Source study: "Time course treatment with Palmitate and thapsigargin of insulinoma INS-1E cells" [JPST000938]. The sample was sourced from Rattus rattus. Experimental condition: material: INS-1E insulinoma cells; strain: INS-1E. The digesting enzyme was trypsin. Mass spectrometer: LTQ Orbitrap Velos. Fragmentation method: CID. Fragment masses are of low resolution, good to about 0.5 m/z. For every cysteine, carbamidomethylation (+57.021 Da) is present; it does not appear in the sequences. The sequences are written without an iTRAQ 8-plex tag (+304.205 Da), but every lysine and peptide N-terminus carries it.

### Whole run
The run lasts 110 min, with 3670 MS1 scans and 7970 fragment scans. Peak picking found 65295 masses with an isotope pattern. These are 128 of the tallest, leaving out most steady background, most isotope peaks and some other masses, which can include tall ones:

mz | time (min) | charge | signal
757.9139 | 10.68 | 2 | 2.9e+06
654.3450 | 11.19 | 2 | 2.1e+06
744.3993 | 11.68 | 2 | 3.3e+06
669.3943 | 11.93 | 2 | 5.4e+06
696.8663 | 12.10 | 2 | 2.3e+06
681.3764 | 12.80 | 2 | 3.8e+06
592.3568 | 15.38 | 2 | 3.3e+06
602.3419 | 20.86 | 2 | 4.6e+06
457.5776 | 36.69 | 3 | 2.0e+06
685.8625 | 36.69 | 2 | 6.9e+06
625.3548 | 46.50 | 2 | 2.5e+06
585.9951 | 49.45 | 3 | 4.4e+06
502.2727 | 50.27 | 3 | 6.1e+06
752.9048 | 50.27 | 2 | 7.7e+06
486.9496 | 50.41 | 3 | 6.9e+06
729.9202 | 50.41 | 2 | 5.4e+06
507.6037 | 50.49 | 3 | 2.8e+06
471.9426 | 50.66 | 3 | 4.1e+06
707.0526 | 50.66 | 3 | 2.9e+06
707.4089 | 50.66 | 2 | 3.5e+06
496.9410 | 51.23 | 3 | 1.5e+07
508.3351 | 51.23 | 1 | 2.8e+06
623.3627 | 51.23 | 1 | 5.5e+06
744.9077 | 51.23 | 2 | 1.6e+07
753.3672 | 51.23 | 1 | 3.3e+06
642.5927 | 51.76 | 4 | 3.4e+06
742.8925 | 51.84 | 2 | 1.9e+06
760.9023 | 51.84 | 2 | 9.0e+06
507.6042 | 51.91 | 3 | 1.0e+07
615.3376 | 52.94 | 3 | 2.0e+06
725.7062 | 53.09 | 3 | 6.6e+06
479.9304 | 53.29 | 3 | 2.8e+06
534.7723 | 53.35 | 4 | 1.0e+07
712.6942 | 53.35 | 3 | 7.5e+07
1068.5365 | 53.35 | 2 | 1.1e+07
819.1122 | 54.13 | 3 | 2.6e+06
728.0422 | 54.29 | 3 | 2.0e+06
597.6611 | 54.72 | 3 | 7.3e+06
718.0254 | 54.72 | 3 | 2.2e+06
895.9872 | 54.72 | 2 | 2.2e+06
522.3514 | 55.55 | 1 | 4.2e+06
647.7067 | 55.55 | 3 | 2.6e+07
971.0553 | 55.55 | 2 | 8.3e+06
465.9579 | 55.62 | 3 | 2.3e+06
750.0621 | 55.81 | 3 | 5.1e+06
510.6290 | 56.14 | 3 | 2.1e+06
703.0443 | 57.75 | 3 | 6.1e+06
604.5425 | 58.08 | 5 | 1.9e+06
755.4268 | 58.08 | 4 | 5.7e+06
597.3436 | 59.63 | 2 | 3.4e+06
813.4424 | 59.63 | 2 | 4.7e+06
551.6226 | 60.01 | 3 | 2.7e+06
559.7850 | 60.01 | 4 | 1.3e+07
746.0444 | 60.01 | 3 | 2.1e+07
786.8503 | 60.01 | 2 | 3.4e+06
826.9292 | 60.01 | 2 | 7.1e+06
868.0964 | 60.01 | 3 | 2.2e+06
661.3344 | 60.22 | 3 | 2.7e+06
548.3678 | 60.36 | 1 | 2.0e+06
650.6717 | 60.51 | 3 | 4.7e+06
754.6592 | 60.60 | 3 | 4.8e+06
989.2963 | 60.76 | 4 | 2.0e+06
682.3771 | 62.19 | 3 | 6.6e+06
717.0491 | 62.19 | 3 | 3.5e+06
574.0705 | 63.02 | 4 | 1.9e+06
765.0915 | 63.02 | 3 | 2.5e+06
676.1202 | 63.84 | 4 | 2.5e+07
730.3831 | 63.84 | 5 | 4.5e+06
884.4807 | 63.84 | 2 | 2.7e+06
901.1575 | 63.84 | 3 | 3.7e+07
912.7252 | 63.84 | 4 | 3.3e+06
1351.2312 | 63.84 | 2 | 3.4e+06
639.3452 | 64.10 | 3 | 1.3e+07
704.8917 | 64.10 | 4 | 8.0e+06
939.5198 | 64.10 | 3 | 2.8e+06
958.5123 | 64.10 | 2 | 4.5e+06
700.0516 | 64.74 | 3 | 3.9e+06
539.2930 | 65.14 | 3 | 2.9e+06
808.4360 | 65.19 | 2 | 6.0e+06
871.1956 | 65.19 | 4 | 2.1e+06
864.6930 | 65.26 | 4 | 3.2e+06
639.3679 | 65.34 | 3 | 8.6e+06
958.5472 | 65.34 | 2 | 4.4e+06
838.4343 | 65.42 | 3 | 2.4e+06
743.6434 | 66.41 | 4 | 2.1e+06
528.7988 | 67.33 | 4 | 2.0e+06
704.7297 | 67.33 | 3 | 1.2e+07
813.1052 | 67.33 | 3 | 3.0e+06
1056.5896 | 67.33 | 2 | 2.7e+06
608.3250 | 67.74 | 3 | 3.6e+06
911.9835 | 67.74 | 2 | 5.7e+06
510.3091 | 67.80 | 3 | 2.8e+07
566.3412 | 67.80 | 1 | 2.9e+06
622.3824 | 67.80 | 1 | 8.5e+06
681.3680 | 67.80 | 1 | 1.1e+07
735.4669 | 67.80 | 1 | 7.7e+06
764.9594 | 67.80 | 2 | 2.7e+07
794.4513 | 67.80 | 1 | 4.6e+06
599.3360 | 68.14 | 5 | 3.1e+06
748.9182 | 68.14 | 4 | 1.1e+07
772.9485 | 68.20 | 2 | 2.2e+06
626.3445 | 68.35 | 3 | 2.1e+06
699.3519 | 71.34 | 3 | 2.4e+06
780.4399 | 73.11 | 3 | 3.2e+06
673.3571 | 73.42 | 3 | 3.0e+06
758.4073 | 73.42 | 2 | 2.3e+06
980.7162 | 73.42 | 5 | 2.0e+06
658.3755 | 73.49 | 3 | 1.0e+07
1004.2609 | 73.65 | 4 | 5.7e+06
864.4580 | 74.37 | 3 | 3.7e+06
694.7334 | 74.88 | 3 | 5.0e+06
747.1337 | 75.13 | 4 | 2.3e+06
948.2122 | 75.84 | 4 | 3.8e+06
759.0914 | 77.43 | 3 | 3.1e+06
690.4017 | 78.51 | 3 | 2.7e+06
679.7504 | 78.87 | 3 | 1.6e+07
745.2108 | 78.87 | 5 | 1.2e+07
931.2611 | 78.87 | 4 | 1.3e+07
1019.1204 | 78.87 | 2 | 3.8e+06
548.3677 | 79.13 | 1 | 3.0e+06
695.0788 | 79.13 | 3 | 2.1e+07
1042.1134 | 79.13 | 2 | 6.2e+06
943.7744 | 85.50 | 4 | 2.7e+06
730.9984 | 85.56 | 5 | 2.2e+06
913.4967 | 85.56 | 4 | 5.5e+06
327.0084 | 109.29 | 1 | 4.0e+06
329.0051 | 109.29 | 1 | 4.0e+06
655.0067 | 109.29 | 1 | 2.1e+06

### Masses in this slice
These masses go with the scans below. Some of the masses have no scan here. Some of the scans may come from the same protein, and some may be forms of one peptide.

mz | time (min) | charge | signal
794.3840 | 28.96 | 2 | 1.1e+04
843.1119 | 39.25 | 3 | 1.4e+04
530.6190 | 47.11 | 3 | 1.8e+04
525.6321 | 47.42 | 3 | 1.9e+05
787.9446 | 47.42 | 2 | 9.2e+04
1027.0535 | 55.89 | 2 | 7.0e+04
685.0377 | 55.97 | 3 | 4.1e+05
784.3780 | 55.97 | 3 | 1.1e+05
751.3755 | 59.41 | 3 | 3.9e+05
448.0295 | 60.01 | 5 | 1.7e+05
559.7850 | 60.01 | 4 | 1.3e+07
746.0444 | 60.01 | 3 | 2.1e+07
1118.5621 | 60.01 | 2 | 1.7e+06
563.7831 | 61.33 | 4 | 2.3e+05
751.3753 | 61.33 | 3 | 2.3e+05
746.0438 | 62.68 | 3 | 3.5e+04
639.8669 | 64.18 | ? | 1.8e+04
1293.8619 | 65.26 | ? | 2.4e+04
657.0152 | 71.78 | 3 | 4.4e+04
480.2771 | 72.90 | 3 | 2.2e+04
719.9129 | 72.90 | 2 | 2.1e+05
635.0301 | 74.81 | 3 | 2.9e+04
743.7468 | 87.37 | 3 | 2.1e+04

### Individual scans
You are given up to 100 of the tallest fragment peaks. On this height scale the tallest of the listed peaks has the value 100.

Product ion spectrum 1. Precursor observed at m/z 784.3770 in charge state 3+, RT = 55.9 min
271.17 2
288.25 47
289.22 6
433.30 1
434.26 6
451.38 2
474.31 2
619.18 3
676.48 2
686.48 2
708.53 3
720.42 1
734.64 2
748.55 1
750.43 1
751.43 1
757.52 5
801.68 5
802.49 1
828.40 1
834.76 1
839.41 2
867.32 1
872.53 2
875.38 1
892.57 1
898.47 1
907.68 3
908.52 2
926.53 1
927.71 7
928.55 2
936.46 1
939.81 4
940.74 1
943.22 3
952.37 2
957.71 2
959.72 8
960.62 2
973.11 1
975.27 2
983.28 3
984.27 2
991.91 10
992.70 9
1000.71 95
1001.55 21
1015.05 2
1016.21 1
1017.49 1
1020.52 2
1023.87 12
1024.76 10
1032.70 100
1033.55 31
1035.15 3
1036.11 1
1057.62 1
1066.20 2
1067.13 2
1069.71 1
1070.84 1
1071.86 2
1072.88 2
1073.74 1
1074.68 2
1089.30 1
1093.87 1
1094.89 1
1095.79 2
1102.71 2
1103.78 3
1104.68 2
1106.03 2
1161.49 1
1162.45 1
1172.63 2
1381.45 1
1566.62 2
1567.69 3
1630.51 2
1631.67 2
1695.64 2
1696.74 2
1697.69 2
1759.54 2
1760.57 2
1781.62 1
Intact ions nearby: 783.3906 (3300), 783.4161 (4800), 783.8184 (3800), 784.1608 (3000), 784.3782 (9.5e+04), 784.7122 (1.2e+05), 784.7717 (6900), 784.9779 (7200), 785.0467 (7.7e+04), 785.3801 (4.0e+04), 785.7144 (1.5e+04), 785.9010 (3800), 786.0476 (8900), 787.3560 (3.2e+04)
Interpreted peaks: y2+ at 288.25, y4+ at 474.31, y17++ at 959.72, b1+ at 434.26, b3+ at 619.18, b10++ at 708.53, b12++ at 801.68, b14++ at 939.81, b15++ at 975.27, b16++ at 1032.70, y2-NH3+ at 271.17, b16-H2O++ or b16-NH3++ at 1023.87
Top hit: EGQGYSFVSRGEM(+15.99)EADIR
Estimated probability: 99%

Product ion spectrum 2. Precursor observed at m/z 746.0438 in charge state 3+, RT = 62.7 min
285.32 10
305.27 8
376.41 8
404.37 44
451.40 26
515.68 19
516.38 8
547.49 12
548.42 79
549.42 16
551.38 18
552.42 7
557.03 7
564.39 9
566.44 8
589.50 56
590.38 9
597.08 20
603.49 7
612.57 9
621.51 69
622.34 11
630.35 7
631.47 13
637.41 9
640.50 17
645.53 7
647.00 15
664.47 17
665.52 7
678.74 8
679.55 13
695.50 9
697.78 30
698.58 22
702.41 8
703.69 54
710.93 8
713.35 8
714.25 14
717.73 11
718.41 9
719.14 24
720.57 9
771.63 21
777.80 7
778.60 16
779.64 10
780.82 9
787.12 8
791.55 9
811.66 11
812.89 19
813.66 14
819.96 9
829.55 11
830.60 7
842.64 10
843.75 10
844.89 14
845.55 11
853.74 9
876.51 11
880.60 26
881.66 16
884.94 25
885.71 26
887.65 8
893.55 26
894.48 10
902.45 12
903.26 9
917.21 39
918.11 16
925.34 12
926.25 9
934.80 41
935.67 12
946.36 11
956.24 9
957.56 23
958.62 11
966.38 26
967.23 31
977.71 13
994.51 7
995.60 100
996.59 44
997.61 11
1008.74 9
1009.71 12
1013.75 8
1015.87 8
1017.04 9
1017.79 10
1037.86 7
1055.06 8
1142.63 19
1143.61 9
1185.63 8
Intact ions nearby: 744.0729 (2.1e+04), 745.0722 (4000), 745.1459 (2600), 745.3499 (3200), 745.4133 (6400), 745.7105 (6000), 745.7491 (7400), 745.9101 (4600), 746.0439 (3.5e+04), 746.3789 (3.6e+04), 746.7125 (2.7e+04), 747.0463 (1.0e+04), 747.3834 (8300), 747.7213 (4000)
Interpreted peaks: y1+ at 451.40, y2+ at 548.42, y3+ at 695.50, y4+ at 842.64, y5+ at 957.56, y7++ at 621.51, y8++ at 678.74, y10++ at 787.12, y12++ at 917.21, b1+ at 404.37, b2+ at 551.38, b3+ at 664.47, b5+ at 880.60, b6+ at 995.60, b7+ at 1142.63, b8++ at 640.50, b9++ at 697.78, b10++ at 771.63, b11++ at 844.89, b12++ at 893.55, a1+ at 376.41, y2+ iso1 at 549.42, b2+ iso1 at 552.42, b3+ iso1 at 665.52, b5+ iso1 at 881.66, y5+ iso1 at 958.62, b6+ iso1 at 996.59, b7+ iso1 at 1143.61
Top hit: VFITDDFHDM(+15.99)M(+15.99)PK
Estimated probability: 99%

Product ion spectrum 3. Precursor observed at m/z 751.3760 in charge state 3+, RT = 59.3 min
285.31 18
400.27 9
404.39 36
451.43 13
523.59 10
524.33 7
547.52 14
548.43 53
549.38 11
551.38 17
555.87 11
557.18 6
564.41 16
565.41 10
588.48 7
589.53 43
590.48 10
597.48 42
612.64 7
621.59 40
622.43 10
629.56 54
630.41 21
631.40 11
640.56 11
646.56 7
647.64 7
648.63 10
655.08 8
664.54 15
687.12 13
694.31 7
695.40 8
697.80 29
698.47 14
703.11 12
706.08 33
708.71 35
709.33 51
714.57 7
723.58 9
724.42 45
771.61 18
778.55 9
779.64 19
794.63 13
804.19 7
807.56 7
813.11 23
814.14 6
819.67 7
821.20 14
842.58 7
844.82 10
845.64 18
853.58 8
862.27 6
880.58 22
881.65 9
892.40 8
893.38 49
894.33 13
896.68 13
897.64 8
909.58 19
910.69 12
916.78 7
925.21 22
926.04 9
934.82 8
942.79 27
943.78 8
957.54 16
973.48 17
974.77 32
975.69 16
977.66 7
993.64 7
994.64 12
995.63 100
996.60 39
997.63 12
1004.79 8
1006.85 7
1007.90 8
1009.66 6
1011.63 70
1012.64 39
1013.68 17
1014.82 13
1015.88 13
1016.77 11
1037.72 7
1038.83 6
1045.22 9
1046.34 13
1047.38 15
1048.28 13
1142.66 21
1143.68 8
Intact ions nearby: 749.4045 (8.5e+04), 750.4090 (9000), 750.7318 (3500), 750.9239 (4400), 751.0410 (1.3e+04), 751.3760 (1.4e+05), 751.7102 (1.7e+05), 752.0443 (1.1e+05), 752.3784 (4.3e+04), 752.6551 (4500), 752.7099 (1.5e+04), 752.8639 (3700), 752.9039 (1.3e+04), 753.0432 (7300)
Against scan 2, this peptide measures about 16.00 Da heavier. Shared peaks include scan 2's b3+, b5+, b6+, b7+, b8++, y1+, y2+ and y3+. Shifted by that mass, divided by the ion's charge: that scan's b10++ to 779.64, y5+ to 973.48, y7++ to 629.56, y8++ to 687.12, y12++ to 925.21.
Interpreted peaks: y1+ at 451.43, y2+ at 548.43, y3+ at 695.40, y5+ at 973.48, y6++ at 555.87, y7++ at 629.56, y8++ at 687.12, y12++ at 925.21, b1+ at 404.39, b2+ at 551.38, b3+ at 664.54, b5+ at 880.58, b6+ at 995.63, b7+ at 1142.66, b8++ at 640.56, b10++ at 779.64, y11-H2O++ at 842.58, b3-H2O+ at 646.56, b6-H2O+ at 977.66, y2+ iso1 at 549.38, b5+ iso1 at 881.65, b6+ iso1 at 996.60, b7+ iso1 at 1143.68
Top hit: VFITDDFHDM(+31.99)M(+15.99)PK
Estimated probability: 75%
Other candidates: VFITDDFHDM(+31.99)MP(+15.99)K, 15%
Positional isomers that this scan does not fully resolve.

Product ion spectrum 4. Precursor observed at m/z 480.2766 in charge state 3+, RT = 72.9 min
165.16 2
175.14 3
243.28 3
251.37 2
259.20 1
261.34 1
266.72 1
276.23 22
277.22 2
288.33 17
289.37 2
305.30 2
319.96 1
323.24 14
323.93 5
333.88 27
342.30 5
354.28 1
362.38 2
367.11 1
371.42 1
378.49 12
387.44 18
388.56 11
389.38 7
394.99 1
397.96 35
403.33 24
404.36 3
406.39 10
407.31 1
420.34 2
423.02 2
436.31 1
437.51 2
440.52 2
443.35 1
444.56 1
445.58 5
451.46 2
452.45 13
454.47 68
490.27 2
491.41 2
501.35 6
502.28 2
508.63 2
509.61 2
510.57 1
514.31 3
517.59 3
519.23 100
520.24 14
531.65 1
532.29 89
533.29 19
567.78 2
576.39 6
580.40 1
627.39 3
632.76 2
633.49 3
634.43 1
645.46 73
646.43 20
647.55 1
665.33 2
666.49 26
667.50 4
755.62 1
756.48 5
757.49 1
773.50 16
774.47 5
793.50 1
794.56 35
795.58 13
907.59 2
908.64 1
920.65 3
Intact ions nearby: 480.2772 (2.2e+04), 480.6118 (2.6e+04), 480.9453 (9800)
Interpreted peaks: y1+ at 175.14, y2+ at 288.33, y3+ at 403.33, y4+ at 532.29, y5+ at 645.46, y5++ at 323.24, y6+ at 773.50, y6++ at 387.44, y7+ at 920.65, y8++ at 517.59, b1+ at 406.39, b3+ at 666.49, b3++ at 333.88, b4+ at 794.56, b4++ at 397.96, b5+ at 907.59, b5++ at 454.47, b6++ at 519.23, b7++ at 576.39, y4-H2O+ at 514.31, y5-H2O+ at 627.39, y6-NH3+ at 756.48, b2-H2O+ at 501.35, y6-H2O++ or a1+ at 378.49, y3+ iso1 at 404.36, b1+ iso1 at 407.31, b2-H2O+ iso1 at 502.28, y4+ iso1 at 533.29, y5+ iso1 at 646.43, b3+ iso1 at 667.50, y6-NH3+ iso1 at 757.49, y6+ iso1 at 774.47, b4+ iso1 at 795.58, b5+ iso1 at 908.64
Top hit: TLFQLEDLR
Estimated probability: 99%

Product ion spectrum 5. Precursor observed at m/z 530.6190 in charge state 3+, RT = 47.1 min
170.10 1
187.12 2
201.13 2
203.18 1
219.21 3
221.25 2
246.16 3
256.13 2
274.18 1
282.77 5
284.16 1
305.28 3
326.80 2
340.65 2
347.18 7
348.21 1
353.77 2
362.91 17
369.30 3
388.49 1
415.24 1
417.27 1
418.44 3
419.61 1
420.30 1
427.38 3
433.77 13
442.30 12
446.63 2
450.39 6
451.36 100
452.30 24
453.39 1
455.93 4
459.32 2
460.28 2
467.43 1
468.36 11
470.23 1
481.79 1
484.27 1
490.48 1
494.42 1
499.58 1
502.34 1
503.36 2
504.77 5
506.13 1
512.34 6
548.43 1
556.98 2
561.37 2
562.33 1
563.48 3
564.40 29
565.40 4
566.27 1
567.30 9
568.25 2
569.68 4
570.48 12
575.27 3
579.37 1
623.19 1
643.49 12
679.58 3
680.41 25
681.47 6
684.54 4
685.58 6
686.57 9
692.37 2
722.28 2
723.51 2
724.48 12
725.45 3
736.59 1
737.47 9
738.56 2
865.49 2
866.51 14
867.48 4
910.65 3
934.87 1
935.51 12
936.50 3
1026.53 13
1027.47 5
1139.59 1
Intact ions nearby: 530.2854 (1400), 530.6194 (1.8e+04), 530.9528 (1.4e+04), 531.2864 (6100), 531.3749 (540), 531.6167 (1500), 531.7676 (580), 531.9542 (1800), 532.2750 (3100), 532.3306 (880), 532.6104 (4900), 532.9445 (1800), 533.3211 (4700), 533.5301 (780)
Interpreted peaks: y1+ at 451.36, y2+ at 564.40, y2++ at 282.77, y3+ at 724.48, y3++ at 362.91, y4++ at 427.38, y5+ at 910.65, y5++ at 455.93, y6++ at 512.34, b2+ at 567.30, b3+ at 680.41, b4+ at 737.47, b4++ at 369.30, b5+ at 866.51, b5++ at 433.77, b6+ at 1026.53, b7++ at 570.48, y6-H2O++ at 503.36, b6-H2O++ at 504.77, y2+ iso1 at 565.40, b2+ iso1 at 568.25, b3+ iso1 at 681.47, y3+ iso1 at 725.45, b4+ iso1 at 738.56, b5+ iso1 at 867.48, b6+ iso1 at 1027.47
Top hit: M(+15.99)DLGECLK
Estimated probability: 99%

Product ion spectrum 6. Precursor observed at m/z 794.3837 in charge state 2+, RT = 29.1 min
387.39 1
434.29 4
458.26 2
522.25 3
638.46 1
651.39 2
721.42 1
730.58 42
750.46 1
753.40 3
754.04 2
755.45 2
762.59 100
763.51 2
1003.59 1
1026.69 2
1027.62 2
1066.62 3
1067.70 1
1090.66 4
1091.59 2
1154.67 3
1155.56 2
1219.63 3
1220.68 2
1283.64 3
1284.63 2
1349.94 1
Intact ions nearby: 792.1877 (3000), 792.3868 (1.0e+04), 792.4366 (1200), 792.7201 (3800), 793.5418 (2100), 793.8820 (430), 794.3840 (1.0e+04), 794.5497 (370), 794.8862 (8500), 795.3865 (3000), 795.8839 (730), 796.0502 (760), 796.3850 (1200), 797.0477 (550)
Interpreted peaks: y4+ at 522.25, y10+ at 1154.67, b7+ at 1066.62, b7+ iso1 at 1067.70, y10+ iso1 at 1155.56
Top hit: EGM(+15.99)SIVEAM(+15.99)ER
Estimated probability: 90%

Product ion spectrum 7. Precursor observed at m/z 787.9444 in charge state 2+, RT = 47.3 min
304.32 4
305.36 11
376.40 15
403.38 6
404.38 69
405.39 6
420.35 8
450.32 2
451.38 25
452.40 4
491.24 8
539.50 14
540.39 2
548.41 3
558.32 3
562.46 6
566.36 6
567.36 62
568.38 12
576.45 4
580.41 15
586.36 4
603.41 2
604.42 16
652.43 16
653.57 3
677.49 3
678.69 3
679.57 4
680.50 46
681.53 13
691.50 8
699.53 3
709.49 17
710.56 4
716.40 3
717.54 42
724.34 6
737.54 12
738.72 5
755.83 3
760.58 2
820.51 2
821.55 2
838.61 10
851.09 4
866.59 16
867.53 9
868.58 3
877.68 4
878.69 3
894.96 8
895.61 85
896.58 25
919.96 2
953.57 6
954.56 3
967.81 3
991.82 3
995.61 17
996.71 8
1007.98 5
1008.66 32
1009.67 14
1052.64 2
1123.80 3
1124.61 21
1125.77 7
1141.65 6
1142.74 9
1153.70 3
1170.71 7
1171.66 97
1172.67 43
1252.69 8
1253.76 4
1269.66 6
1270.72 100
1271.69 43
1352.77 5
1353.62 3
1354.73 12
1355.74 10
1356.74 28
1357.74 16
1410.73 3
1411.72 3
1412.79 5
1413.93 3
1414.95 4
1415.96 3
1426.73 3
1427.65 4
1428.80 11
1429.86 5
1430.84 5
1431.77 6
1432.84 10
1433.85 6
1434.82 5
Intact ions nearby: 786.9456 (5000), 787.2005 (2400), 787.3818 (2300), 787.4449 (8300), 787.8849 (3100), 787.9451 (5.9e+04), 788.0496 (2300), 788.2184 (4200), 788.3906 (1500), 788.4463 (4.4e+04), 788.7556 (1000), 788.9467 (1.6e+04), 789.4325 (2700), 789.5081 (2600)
Interpreted peaks: y1+ at 451.38, y2+ at 580.41, y3+ at 709.49, y4+ at 838.61, y5+ at 895.61, y6+ at 1008.66, y7+ at 1171.66, y7++ at 586.36, b1+ at 404.38, b2+ at 567.36, b3+ at 680.50, b4+ at 737.54, b5+ at 866.59, b6+ at 995.61, b7+ at 1124.61, y2-H2O+ at 562.46, y3-H2O+ at 691.50, y4-H2O+ at 820.51, y4-NH3+ at 821.55, y7-H2O+ at 1153.70, a1+ at 376.40, a2+ at 539.50, a3+ at 652.43, b1+ iso1 at 405.39, y1+ iso1 at 452.40, b2+ iso1 at 568.38, b3+ iso1 at 681.53, y3+ iso1 at 710.56, b4+ iso1 at 738.72, b5+ iso1 at 867.53, y5+ iso1 at 896.58, b6+ iso1 at 996.71, y6+ iso1 at 1009.67, b7+ iso1 at 1125.77, y7+ iso1 at 1172.67
Top hit: VYIGEEEK
Estimated probability: 99%

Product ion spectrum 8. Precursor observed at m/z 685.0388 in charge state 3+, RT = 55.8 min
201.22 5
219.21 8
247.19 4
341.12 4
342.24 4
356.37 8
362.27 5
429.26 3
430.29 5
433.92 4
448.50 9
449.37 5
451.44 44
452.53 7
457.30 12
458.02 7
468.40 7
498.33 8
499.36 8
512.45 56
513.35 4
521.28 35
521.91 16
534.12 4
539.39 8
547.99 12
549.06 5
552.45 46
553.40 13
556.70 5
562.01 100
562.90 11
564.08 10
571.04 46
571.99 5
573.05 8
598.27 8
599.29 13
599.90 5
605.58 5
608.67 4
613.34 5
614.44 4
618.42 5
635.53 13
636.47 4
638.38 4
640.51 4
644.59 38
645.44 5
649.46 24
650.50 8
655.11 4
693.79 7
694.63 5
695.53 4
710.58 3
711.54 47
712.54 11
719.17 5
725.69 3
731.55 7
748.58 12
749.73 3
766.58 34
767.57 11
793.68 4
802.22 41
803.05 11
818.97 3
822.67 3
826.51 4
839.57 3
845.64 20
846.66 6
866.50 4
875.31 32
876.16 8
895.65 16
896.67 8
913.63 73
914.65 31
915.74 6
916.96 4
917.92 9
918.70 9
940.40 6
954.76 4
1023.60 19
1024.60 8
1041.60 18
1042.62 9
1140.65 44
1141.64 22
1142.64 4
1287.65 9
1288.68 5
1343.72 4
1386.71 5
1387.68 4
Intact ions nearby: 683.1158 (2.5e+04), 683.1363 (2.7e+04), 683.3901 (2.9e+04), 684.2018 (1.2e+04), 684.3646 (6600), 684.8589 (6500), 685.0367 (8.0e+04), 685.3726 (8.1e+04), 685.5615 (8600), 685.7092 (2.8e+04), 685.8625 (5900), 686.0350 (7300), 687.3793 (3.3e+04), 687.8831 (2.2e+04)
Interpreted peaks: y1+ at 451.44, y2+ at 552.45, y4+ at 766.58, y5+ at 913.63, y5++ at 457.30, b1+ at 468.40, b2+ at 539.39, b3+ at 640.51, b5+ at 826.51, b7+ at 1041.60, b7++ at 521.28, b8+ at 1140.65, b8++ at 571.04, b9+ at 1287.65, b9++ at 644.59, b10+ at 1386.71, b12++ at 802.22, y3-H2O+ at 649.46, y4-H2O+ at 748.58, y5-H2O+ at 895.65, b7-H2O+ at 1023.60, b7-H2O++ at 512.45, b8-H2O++ at 562.01, b9-H2O++ at 635.53, y1+ iso1 at 452.53, y2+ iso1 at 553.40, y3-H2O+ iso1 at 650.50, y4-H2O+ iso1 at 749.73, y4+ iso1 at 767.57, y5-H2O+ iso1 at 896.67, y5+ iso1 at 914.65, b7+ iso1 at 1042.62, b8+ iso1 at 1141.64, b9+ iso1 at 1288.68, b10+ iso1 at 1387.68
Top hit: YATGENTVFVDTK
Estimated probability: 99%

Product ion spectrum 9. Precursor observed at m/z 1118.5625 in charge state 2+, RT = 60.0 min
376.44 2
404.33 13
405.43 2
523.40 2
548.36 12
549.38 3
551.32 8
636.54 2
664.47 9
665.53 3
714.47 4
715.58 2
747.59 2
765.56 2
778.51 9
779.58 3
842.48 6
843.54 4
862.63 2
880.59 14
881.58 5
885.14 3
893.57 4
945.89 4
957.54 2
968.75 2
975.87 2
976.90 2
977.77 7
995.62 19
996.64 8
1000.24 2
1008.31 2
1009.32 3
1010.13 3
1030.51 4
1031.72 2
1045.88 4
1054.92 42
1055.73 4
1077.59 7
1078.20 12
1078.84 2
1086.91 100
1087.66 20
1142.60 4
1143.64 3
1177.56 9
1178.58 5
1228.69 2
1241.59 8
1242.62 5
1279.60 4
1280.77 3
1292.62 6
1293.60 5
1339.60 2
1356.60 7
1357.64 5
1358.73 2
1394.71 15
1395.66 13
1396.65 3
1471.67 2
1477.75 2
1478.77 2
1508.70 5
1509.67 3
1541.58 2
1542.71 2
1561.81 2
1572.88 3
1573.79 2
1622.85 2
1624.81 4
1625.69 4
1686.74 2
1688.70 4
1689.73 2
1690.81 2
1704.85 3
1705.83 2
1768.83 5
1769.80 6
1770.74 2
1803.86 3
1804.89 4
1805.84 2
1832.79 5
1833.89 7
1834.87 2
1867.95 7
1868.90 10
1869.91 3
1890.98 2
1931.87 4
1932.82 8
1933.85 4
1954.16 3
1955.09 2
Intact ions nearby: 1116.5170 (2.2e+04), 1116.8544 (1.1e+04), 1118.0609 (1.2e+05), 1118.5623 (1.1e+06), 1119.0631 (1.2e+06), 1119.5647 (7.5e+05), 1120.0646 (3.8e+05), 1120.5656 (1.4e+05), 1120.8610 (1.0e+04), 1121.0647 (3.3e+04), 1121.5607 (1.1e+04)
The same neutral mass as scan 2, in a different charge state, but 3 min earlier. Shared peaks include that scan's b2+, b3+, b5+, b6+, b7+, y2+, y4+ and y5+.
Interpreted peaks: y2+ at 548.36, y4+ at 842.48, y5+ at 957.54, y7+ at 1241.59, y8+ at 1356.60, y12+ at 1832.79, b1+ at 404.33, b2+ at 551.32, b3+ at 664.47, b5+ at 880.59, b6+ at 995.62, b7+ at 1142.60, b8+ at 1279.60, b9+ at 1394.71, b11+ at 1688.70, y6-NH3+ at 1077.59, a2+ at 523.40, b1+ iso1 at 405.43, y2+ iso1 at 549.38, b3+ iso1 at 665.53, b5+ iso1 at 881.58, b6+ iso1 at 996.64, b7+ iso1 at 1143.64, y7+ iso1 at 1242.62, b8+ iso1 at 1280.77, y8+ iso1 at 1357.64, b9+ iso1 at 1395.66, b11+ iso1 at 1689.73
Top hit: VFITDDFHDM(+15.99)M(+15.99)PK
Estimated probability: 99%

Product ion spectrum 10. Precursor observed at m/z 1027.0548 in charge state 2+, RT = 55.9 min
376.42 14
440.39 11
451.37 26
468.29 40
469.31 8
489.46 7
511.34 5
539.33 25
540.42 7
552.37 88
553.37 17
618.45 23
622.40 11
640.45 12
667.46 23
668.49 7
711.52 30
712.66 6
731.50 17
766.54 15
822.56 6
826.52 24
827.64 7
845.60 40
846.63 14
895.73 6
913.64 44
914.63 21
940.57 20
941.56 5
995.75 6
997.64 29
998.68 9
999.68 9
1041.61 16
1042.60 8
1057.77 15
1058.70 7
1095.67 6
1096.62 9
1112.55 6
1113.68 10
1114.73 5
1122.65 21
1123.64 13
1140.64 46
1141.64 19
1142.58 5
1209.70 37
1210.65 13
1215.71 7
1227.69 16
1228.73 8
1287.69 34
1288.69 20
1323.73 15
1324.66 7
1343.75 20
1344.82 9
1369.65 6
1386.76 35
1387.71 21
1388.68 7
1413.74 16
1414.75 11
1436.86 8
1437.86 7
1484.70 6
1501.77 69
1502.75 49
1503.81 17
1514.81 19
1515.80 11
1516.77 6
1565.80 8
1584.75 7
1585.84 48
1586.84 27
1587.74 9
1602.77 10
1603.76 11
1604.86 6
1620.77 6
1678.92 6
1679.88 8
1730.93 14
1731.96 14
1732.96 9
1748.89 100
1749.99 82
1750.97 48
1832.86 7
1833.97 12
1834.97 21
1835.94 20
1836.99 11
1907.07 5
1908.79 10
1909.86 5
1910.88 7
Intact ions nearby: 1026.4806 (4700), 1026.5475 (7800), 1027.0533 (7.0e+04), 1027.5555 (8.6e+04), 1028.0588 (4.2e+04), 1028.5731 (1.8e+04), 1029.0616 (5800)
The same neutral mass as scan 8, in a different charge state and at about the same time. Shared peaks include that scan's b7+, b8+, b9+, b10+, y1+, y2+, y4+ and y5+.
Interpreted peaks: y1+ at 451.37, y2+ at 552.37, y3+ at 667.46, y4+ at 766.54, y5+ at 913.64, y7+ at 1113.68, y8+ at 1227.69, y10+ at 1413.74, y11+ at 1514.81, y12+ at 1585.84, b1+ at 468.29, b2+ at 539.33, b3+ at 640.45, b5+ at 826.52, b6+ at 940.57, b7+ at 1041.61, b8+ at 1140.64, b9+ at 1287.69, b10+ at 1386.76, b11+ at 1501.77, b12+ at 1602.77, y6-NH3+ at 995.75, y7-H2O+ at 1095.67, y7-NH3+ at 1096.62, b3-H2O+ at 622.40, b8-H2O+ at 1122.65, b10-NH3+ at 1369.65, b11-NH3+ at 1484.70, b12-H2O+ at 1584.75, a1+ at 440.39, a2+ at 511.34, a8+ at 1112.55, b1+ iso1 at 469.31, b2+ iso1 at 540.42, y2+ iso1 at 553.37, y3+ iso1 at 668.49, b5+ iso1 at 827.64, y5+ iso1 at 914.63, b6+ iso1 at 941.56, b7+ iso1 at 1042.60, y7+ iso1 at 1114.73, b8+ iso1 at 1141.64, y8+ iso1 at 1228.73, b9+ iso1 at 1288.69, b10+ iso1 at 1387.71, y10+ iso1 at 1414.75, b11+ iso1 at 1502.75, y11+ iso1 at 1515.80, y12+ iso1 at 1586.84, b12+ iso1 at 1603.76
Top hit: YATGENTVFVDTK
Estimated probability: 99%

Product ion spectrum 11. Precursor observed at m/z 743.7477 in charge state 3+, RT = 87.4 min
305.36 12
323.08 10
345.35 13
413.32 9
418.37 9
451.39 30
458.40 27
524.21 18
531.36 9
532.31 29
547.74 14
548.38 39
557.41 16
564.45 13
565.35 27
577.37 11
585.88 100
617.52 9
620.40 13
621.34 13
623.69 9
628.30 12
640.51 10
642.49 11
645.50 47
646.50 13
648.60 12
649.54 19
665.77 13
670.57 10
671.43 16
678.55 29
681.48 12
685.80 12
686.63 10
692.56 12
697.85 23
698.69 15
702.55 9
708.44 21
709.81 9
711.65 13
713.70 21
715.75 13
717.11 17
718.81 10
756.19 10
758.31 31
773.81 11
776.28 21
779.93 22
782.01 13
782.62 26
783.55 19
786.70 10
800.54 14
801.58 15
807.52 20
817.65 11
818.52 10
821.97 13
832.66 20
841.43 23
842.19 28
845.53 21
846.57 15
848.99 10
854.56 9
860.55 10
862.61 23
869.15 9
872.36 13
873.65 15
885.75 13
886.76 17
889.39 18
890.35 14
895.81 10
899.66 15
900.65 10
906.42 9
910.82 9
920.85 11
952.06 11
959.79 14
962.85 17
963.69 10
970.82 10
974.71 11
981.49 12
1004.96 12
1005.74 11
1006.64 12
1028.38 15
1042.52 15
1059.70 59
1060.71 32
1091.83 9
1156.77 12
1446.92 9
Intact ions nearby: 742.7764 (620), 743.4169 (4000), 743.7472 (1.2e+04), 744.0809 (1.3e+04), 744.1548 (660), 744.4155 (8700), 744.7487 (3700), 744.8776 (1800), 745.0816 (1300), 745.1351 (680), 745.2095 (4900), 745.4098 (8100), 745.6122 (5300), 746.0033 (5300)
Interpreted peaks: y5+ at 620.40, y8+ at 889.39, y10+ at 1059.70, b1+ at 418.37, b2+ at 565.35, b3+ at 678.55, b8++ at 585.88, b9++ at 621.34, b17++ at 1028.38, y10+ iso1 at 1060.71
Top hit: LFLTGSSCAVLVGTRSTR
Estimated probability: 80%

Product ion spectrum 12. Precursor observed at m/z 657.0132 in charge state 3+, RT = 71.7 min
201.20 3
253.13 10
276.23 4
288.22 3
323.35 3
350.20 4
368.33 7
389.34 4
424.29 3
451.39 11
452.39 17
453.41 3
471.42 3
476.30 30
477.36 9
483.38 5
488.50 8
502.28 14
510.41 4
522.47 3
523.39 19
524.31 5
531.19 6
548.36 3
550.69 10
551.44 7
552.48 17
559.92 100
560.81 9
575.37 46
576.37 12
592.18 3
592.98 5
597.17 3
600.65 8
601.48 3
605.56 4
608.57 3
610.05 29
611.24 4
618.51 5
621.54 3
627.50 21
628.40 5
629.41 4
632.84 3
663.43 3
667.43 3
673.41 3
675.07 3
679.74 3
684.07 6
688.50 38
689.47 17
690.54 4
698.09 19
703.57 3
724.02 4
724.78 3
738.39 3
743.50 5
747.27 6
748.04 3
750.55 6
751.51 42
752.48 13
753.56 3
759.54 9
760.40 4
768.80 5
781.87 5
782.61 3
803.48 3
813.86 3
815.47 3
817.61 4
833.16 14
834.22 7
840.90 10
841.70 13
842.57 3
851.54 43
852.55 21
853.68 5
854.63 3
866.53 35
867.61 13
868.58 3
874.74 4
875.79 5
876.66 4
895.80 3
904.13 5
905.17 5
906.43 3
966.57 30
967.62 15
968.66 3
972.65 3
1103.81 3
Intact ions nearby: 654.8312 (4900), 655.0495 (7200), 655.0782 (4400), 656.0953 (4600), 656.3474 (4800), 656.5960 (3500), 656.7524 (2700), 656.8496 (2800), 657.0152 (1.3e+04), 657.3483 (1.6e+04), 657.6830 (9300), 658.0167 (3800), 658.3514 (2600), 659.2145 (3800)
Interpreted peaks: y2+ at 276.23, y3+ at 389.34, y4+ at 476.30, y5+ at 575.37, y6+ at 688.50, y7+ at 851.54, y8+ at 966.57, y9++ at 552.48, y10++ at 610.05, y11++ at 667.43, y12++ at 724.02, y13++ at 759.54, b1+ at 452.39, b2+ at 523.39, b4+ at 751.51, b5+ at 866.53, b6++ at 502.28, b7++ at 559.92, b9++ at 698.09, b1+ iso1 at 453.41, y4+ iso1 at 477.36, b2+ iso1 at 524.31, y5+ iso1 at 576.37, y6+ iso1 at 689.47, b4+ iso1 at 752.48, y7+ iso1 at 852.55, b5+ iso1 at 867.61, y8+ iso1 at 967.62
Top hit: FAIDDHDYLVSLTR
Estimated probability: 99%

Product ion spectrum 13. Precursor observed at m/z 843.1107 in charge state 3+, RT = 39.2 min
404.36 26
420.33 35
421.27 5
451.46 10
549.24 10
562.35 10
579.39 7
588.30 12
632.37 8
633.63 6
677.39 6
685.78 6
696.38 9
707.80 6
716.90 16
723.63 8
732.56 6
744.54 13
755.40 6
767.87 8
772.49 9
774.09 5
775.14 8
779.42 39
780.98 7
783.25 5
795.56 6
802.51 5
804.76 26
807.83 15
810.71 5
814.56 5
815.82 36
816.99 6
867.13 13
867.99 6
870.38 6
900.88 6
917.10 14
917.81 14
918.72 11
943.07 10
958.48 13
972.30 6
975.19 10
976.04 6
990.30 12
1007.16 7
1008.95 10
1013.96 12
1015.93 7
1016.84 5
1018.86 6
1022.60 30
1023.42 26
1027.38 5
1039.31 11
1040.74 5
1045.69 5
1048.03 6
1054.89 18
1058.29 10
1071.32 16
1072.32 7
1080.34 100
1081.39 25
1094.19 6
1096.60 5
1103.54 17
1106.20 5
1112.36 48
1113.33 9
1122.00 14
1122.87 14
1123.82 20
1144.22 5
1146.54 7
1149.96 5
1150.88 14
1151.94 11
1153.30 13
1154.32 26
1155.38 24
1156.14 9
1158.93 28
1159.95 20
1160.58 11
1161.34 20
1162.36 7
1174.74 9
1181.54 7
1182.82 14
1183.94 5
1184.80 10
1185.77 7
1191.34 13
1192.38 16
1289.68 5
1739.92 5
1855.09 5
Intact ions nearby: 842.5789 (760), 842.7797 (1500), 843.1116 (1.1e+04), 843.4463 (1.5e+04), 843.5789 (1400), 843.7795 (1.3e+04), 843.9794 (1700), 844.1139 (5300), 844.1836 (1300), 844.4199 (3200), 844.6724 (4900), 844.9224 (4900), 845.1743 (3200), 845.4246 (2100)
Interpreted peaks: y1+ at 451.46, y2+ at 579.39, y5+ at 917.81, y7+ at 1174.74, y9++ at 716.90, y10++ at 780.98, y12++ at 867.13, y14++ at 990.30, y15++ at 1054.89, b1+ at 420.33, b2+ at 549.24, b3+ at 696.38, b4+ at 795.56, b7+ at 1096.60, b9++ at 677.39, b10++ at 755.40, b14++ at 975.19, b15++ at 1039.31, y2-NH3+ at 562.35, y4-H2O+ at 802.51, y15-H2O++ at 1045.69, b1+ iso1 at 421.27
Top hit: DEM(+15.99)VATEQERTPLQQK
Estimated probability: 90%

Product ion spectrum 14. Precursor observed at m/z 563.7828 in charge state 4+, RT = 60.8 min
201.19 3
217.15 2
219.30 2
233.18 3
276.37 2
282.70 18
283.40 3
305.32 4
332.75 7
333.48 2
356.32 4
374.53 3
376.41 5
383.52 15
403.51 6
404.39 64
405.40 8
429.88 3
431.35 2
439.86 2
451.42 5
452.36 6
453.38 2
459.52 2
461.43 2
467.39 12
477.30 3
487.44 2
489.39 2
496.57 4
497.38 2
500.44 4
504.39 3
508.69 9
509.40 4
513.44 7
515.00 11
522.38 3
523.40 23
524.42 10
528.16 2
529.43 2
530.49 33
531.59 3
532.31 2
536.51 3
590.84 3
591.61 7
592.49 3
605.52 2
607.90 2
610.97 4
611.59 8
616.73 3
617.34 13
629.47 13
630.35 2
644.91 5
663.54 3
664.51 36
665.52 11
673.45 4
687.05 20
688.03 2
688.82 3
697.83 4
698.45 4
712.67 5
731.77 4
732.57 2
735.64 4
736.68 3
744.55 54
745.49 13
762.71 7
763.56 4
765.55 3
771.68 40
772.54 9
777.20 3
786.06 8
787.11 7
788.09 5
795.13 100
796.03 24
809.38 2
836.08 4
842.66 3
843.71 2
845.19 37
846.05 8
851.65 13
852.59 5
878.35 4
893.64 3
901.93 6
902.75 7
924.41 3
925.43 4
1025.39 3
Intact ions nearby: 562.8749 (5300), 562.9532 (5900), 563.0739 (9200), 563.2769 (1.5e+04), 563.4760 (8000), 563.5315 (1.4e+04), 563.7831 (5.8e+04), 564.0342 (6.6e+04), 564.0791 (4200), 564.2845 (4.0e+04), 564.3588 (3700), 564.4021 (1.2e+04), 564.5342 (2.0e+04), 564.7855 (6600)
Compared with scan 2, the neutral mass is about 15.99 Da heavier. Shared peaks include scan 2's b1+, b3+, b10++ and y1+. Shifted by that mass, divided by the ion's charge: scan 2's y7++ to 629.47, y8++ to 687.05, y10++ to 795.13.
Interpreted peaks: y1+ at 451.42, y7++ at 629.47, y8++ at 687.05, y9++ at 744.55, y10++ at 795.13, y11++ at 851.65, y12+++ at 617.34, b1+ at 404.39, b3+ at 664.51, b4+ at 765.55, b4++ at 383.52, b10++ at 771.68, a2+ at 523.40, y10+++ or y2-H2O+ at 530.49, b1+ iso1 at 405.40, b3+ iso1 at 665.52
Top hit: VFITDDFHDM(+15.99)M(+31.99)PK
Estimated probability: 75%
Other candidates: VFITDDFHDMM(+31.99)P(+15.99)K, 15%
Positional isomers that this scan does not fully resolve.

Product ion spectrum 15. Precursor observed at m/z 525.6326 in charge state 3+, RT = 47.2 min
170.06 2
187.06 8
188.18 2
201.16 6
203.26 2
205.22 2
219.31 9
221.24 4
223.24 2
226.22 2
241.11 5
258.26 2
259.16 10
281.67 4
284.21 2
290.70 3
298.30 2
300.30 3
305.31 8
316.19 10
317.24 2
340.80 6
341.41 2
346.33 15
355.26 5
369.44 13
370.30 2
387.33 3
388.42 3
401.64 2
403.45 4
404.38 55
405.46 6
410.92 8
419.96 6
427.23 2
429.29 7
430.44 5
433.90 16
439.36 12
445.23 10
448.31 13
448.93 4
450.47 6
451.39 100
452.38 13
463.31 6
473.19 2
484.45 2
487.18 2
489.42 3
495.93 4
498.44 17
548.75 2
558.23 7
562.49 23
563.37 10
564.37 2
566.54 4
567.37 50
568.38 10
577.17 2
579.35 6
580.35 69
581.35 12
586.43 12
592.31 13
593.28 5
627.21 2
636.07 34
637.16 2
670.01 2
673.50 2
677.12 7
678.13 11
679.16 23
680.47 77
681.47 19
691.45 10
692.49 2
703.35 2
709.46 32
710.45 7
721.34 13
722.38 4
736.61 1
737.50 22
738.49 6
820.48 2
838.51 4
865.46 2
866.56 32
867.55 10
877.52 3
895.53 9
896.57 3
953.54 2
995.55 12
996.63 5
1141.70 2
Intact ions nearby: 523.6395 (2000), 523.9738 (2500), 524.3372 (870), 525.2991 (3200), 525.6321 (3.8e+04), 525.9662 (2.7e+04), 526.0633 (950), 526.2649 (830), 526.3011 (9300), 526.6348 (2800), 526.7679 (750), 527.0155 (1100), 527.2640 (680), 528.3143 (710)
Same neutral mass as scan 7, in a different charge state and at about the same time. Recurring here: that scan's b5+, b6+, y1+, y2+, y3+, y4+, y5+ and y7++.
Interpreted peaks: y1+ at 451.39, y2+ at 580.35, y2++ at 290.70, y3+ at 709.46, y3++ at 355.26, y4+ at 838.51, y4++ at 419.96, y5+ at 895.53, y5++ at 448.31, y7++ at 586.43, b1+ at 404.38, b2+ at 567.37, b3+ at 680.47, b4+ at 737.50, b4++ at 369.44, b5+ at 866.56, b5++ at 433.90, b6+ at 995.55, b6++ at 498.44, y3-H2O+ at 691.45, y4-H2O+ at 820.48, y4-H2O++ at 410.92, y5-H2O+ at 877.52, y5-H2O++ at 439.36, b1+ iso1 at 405.46, y1+ iso1 at 452.38, b2+ iso1 at 568.38, y2+ iso1 at 581.35, b3+ iso1 at 681.47, y3+ iso1 at 710.45, b4+ iso1 at 738.49, b5+ iso1 at 867.55, y5+ iso1 at 896.57, b6+ iso1 at 996.63
Top hit: VYIGEEEK
Estimated probability: 99%

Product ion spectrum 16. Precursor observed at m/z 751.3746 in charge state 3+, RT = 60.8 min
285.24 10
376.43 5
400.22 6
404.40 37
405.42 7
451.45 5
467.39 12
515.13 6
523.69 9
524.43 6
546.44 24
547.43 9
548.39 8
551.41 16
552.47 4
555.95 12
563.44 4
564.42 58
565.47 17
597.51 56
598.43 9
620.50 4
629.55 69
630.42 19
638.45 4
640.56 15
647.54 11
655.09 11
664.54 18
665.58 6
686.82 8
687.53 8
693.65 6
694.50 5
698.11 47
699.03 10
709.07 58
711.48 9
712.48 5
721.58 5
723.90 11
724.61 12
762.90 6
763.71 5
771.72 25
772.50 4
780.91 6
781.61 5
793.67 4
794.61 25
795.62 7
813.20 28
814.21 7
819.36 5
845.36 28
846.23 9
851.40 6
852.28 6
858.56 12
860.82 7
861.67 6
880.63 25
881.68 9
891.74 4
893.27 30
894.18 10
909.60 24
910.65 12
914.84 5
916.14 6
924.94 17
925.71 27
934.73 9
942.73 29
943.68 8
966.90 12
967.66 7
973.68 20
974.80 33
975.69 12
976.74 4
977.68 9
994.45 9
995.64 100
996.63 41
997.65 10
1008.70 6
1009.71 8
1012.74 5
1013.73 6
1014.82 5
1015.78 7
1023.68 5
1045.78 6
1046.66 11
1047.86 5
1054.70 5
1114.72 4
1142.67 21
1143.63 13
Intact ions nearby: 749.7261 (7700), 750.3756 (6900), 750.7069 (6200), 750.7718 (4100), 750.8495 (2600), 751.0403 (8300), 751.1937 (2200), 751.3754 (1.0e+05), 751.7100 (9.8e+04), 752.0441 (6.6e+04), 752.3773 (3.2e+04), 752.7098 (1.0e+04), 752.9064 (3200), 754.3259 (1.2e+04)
Compared with scan 9, this peptide measures about 15.99 Da heavier. The peaks in common include scan 9's b1+, b2+, b3+, b5+, b6+ and b7+. Moved by the same mass: that scan's y2+ to 564.42, y4+ to 858.56, y5+ to 973.68.
Interpreted peaks: y1+ at 451.45, y2+ at 564.42, y4+ at 858.56, y5+ at 973.68, y6++ at 555.95, y7++ at 629.55, y8++ at 686.82, y11++ at 851.40, y12++ at 924.94, b1+ at 404.40, b2+ at 551.41, b3+ at 664.54, b5+ at 880.63, b6+ at 995.64, b7+ at 1142.67, b8++ at 640.56, b9++ at 698.11, y2-H2O+ at 546.44, a1+ at 376.43, b1+ iso1 at 405.42, b2+ iso1 at 552.47, y2+ iso1 at 565.47, b3+ iso1 at 665.58, b5+ iso1 at 881.68, b6+ iso1 at 996.63, b7+ iso1 at 1143.63
Top hit: VFITDDFHDMM(+31.99)P(+15.99)K
Estimated probability: 65%
Other candidates: VFITDDFHDM(+15.99)M(+31.99)PK, 25%
Positional isomers that this scan does not fully resolve.

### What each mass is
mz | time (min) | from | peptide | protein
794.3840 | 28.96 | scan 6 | EGM(+15.99)SIVEAM(+15.99)ER | Ppia
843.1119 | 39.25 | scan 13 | DEM(+15.99)VATEQERTPLQQK | Atp2a2
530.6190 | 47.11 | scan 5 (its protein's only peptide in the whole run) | M(+15.99)DLGECLK | Luc7l2 (rests on one peptide)
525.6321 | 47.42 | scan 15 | VYIGEEEK | Pip4k2c
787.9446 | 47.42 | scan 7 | VYIGEEEK | Pip4k2c
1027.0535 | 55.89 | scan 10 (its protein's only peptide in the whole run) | YATGENTVFVDTK | Osbpl9 (rests on one peptide)
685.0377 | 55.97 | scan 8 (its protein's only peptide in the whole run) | YATGENTVFVDTK | Osbpl9 (rests on one peptide)
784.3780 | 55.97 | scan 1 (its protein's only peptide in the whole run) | EGQGYSFVSRGEM(+15.99)EADIR | Mpp2 (rests on one peptide)
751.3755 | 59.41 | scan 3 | VFITDDFHDM(+31.99)M(+15.99)PK (site uncertain) | Hsp90b1
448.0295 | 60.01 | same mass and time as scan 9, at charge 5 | VFITDDFHDM(+15.99)M(+15.99)PK | Hsp90b1
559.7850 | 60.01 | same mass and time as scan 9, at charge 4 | VFITDDFHDM(+15.99)M(+15.99)PK | Hsp90b1
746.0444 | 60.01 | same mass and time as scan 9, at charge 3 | VFITDDFHDM(+15.99)M(+15.99)PK | Hsp90b1
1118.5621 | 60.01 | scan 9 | VFITDDFHDM(+15.99)M(+15.99)PK | Hsp90b1
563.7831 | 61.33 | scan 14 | VFITDDFHDM(+15.99)M(+31.99)PK (site uncertain) | Hsp90b1
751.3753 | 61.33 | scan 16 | VFITDDFHDMM(+31.99)P(+15.99)K (site uncertain) | Hsp90b1
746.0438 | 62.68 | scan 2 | VFITDDFHDM(+15.99)M(+15.99)PK | Hsp90b1
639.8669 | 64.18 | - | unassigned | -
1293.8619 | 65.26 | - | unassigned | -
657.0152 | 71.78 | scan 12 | FAIDDHDYLVSLTR | Pip4k2c
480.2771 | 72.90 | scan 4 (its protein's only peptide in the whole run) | TLFQLEDLR | Myo1b (rests on one peptide)
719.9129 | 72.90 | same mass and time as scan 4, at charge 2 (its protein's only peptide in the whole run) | TLFQLEDLR | Myo1b (rests on one peptide)
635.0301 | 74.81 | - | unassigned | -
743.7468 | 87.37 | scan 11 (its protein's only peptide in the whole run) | LFLTGSSCAVLVGTRSTR (uncertain) | RCG52944, isoform CRA_c (A6IQQ9), if the peptide is right (rests on one peptide)

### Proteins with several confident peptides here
- Scans 7, 12 and 15: 2 peptides of Phosphatidylinositol 5-phosphate 4-kinase type-2 gamma (Pip4k2c, O88370, Rattus norvegicus). These scans cover residues 115-128 and 252-259 of its 420 residues.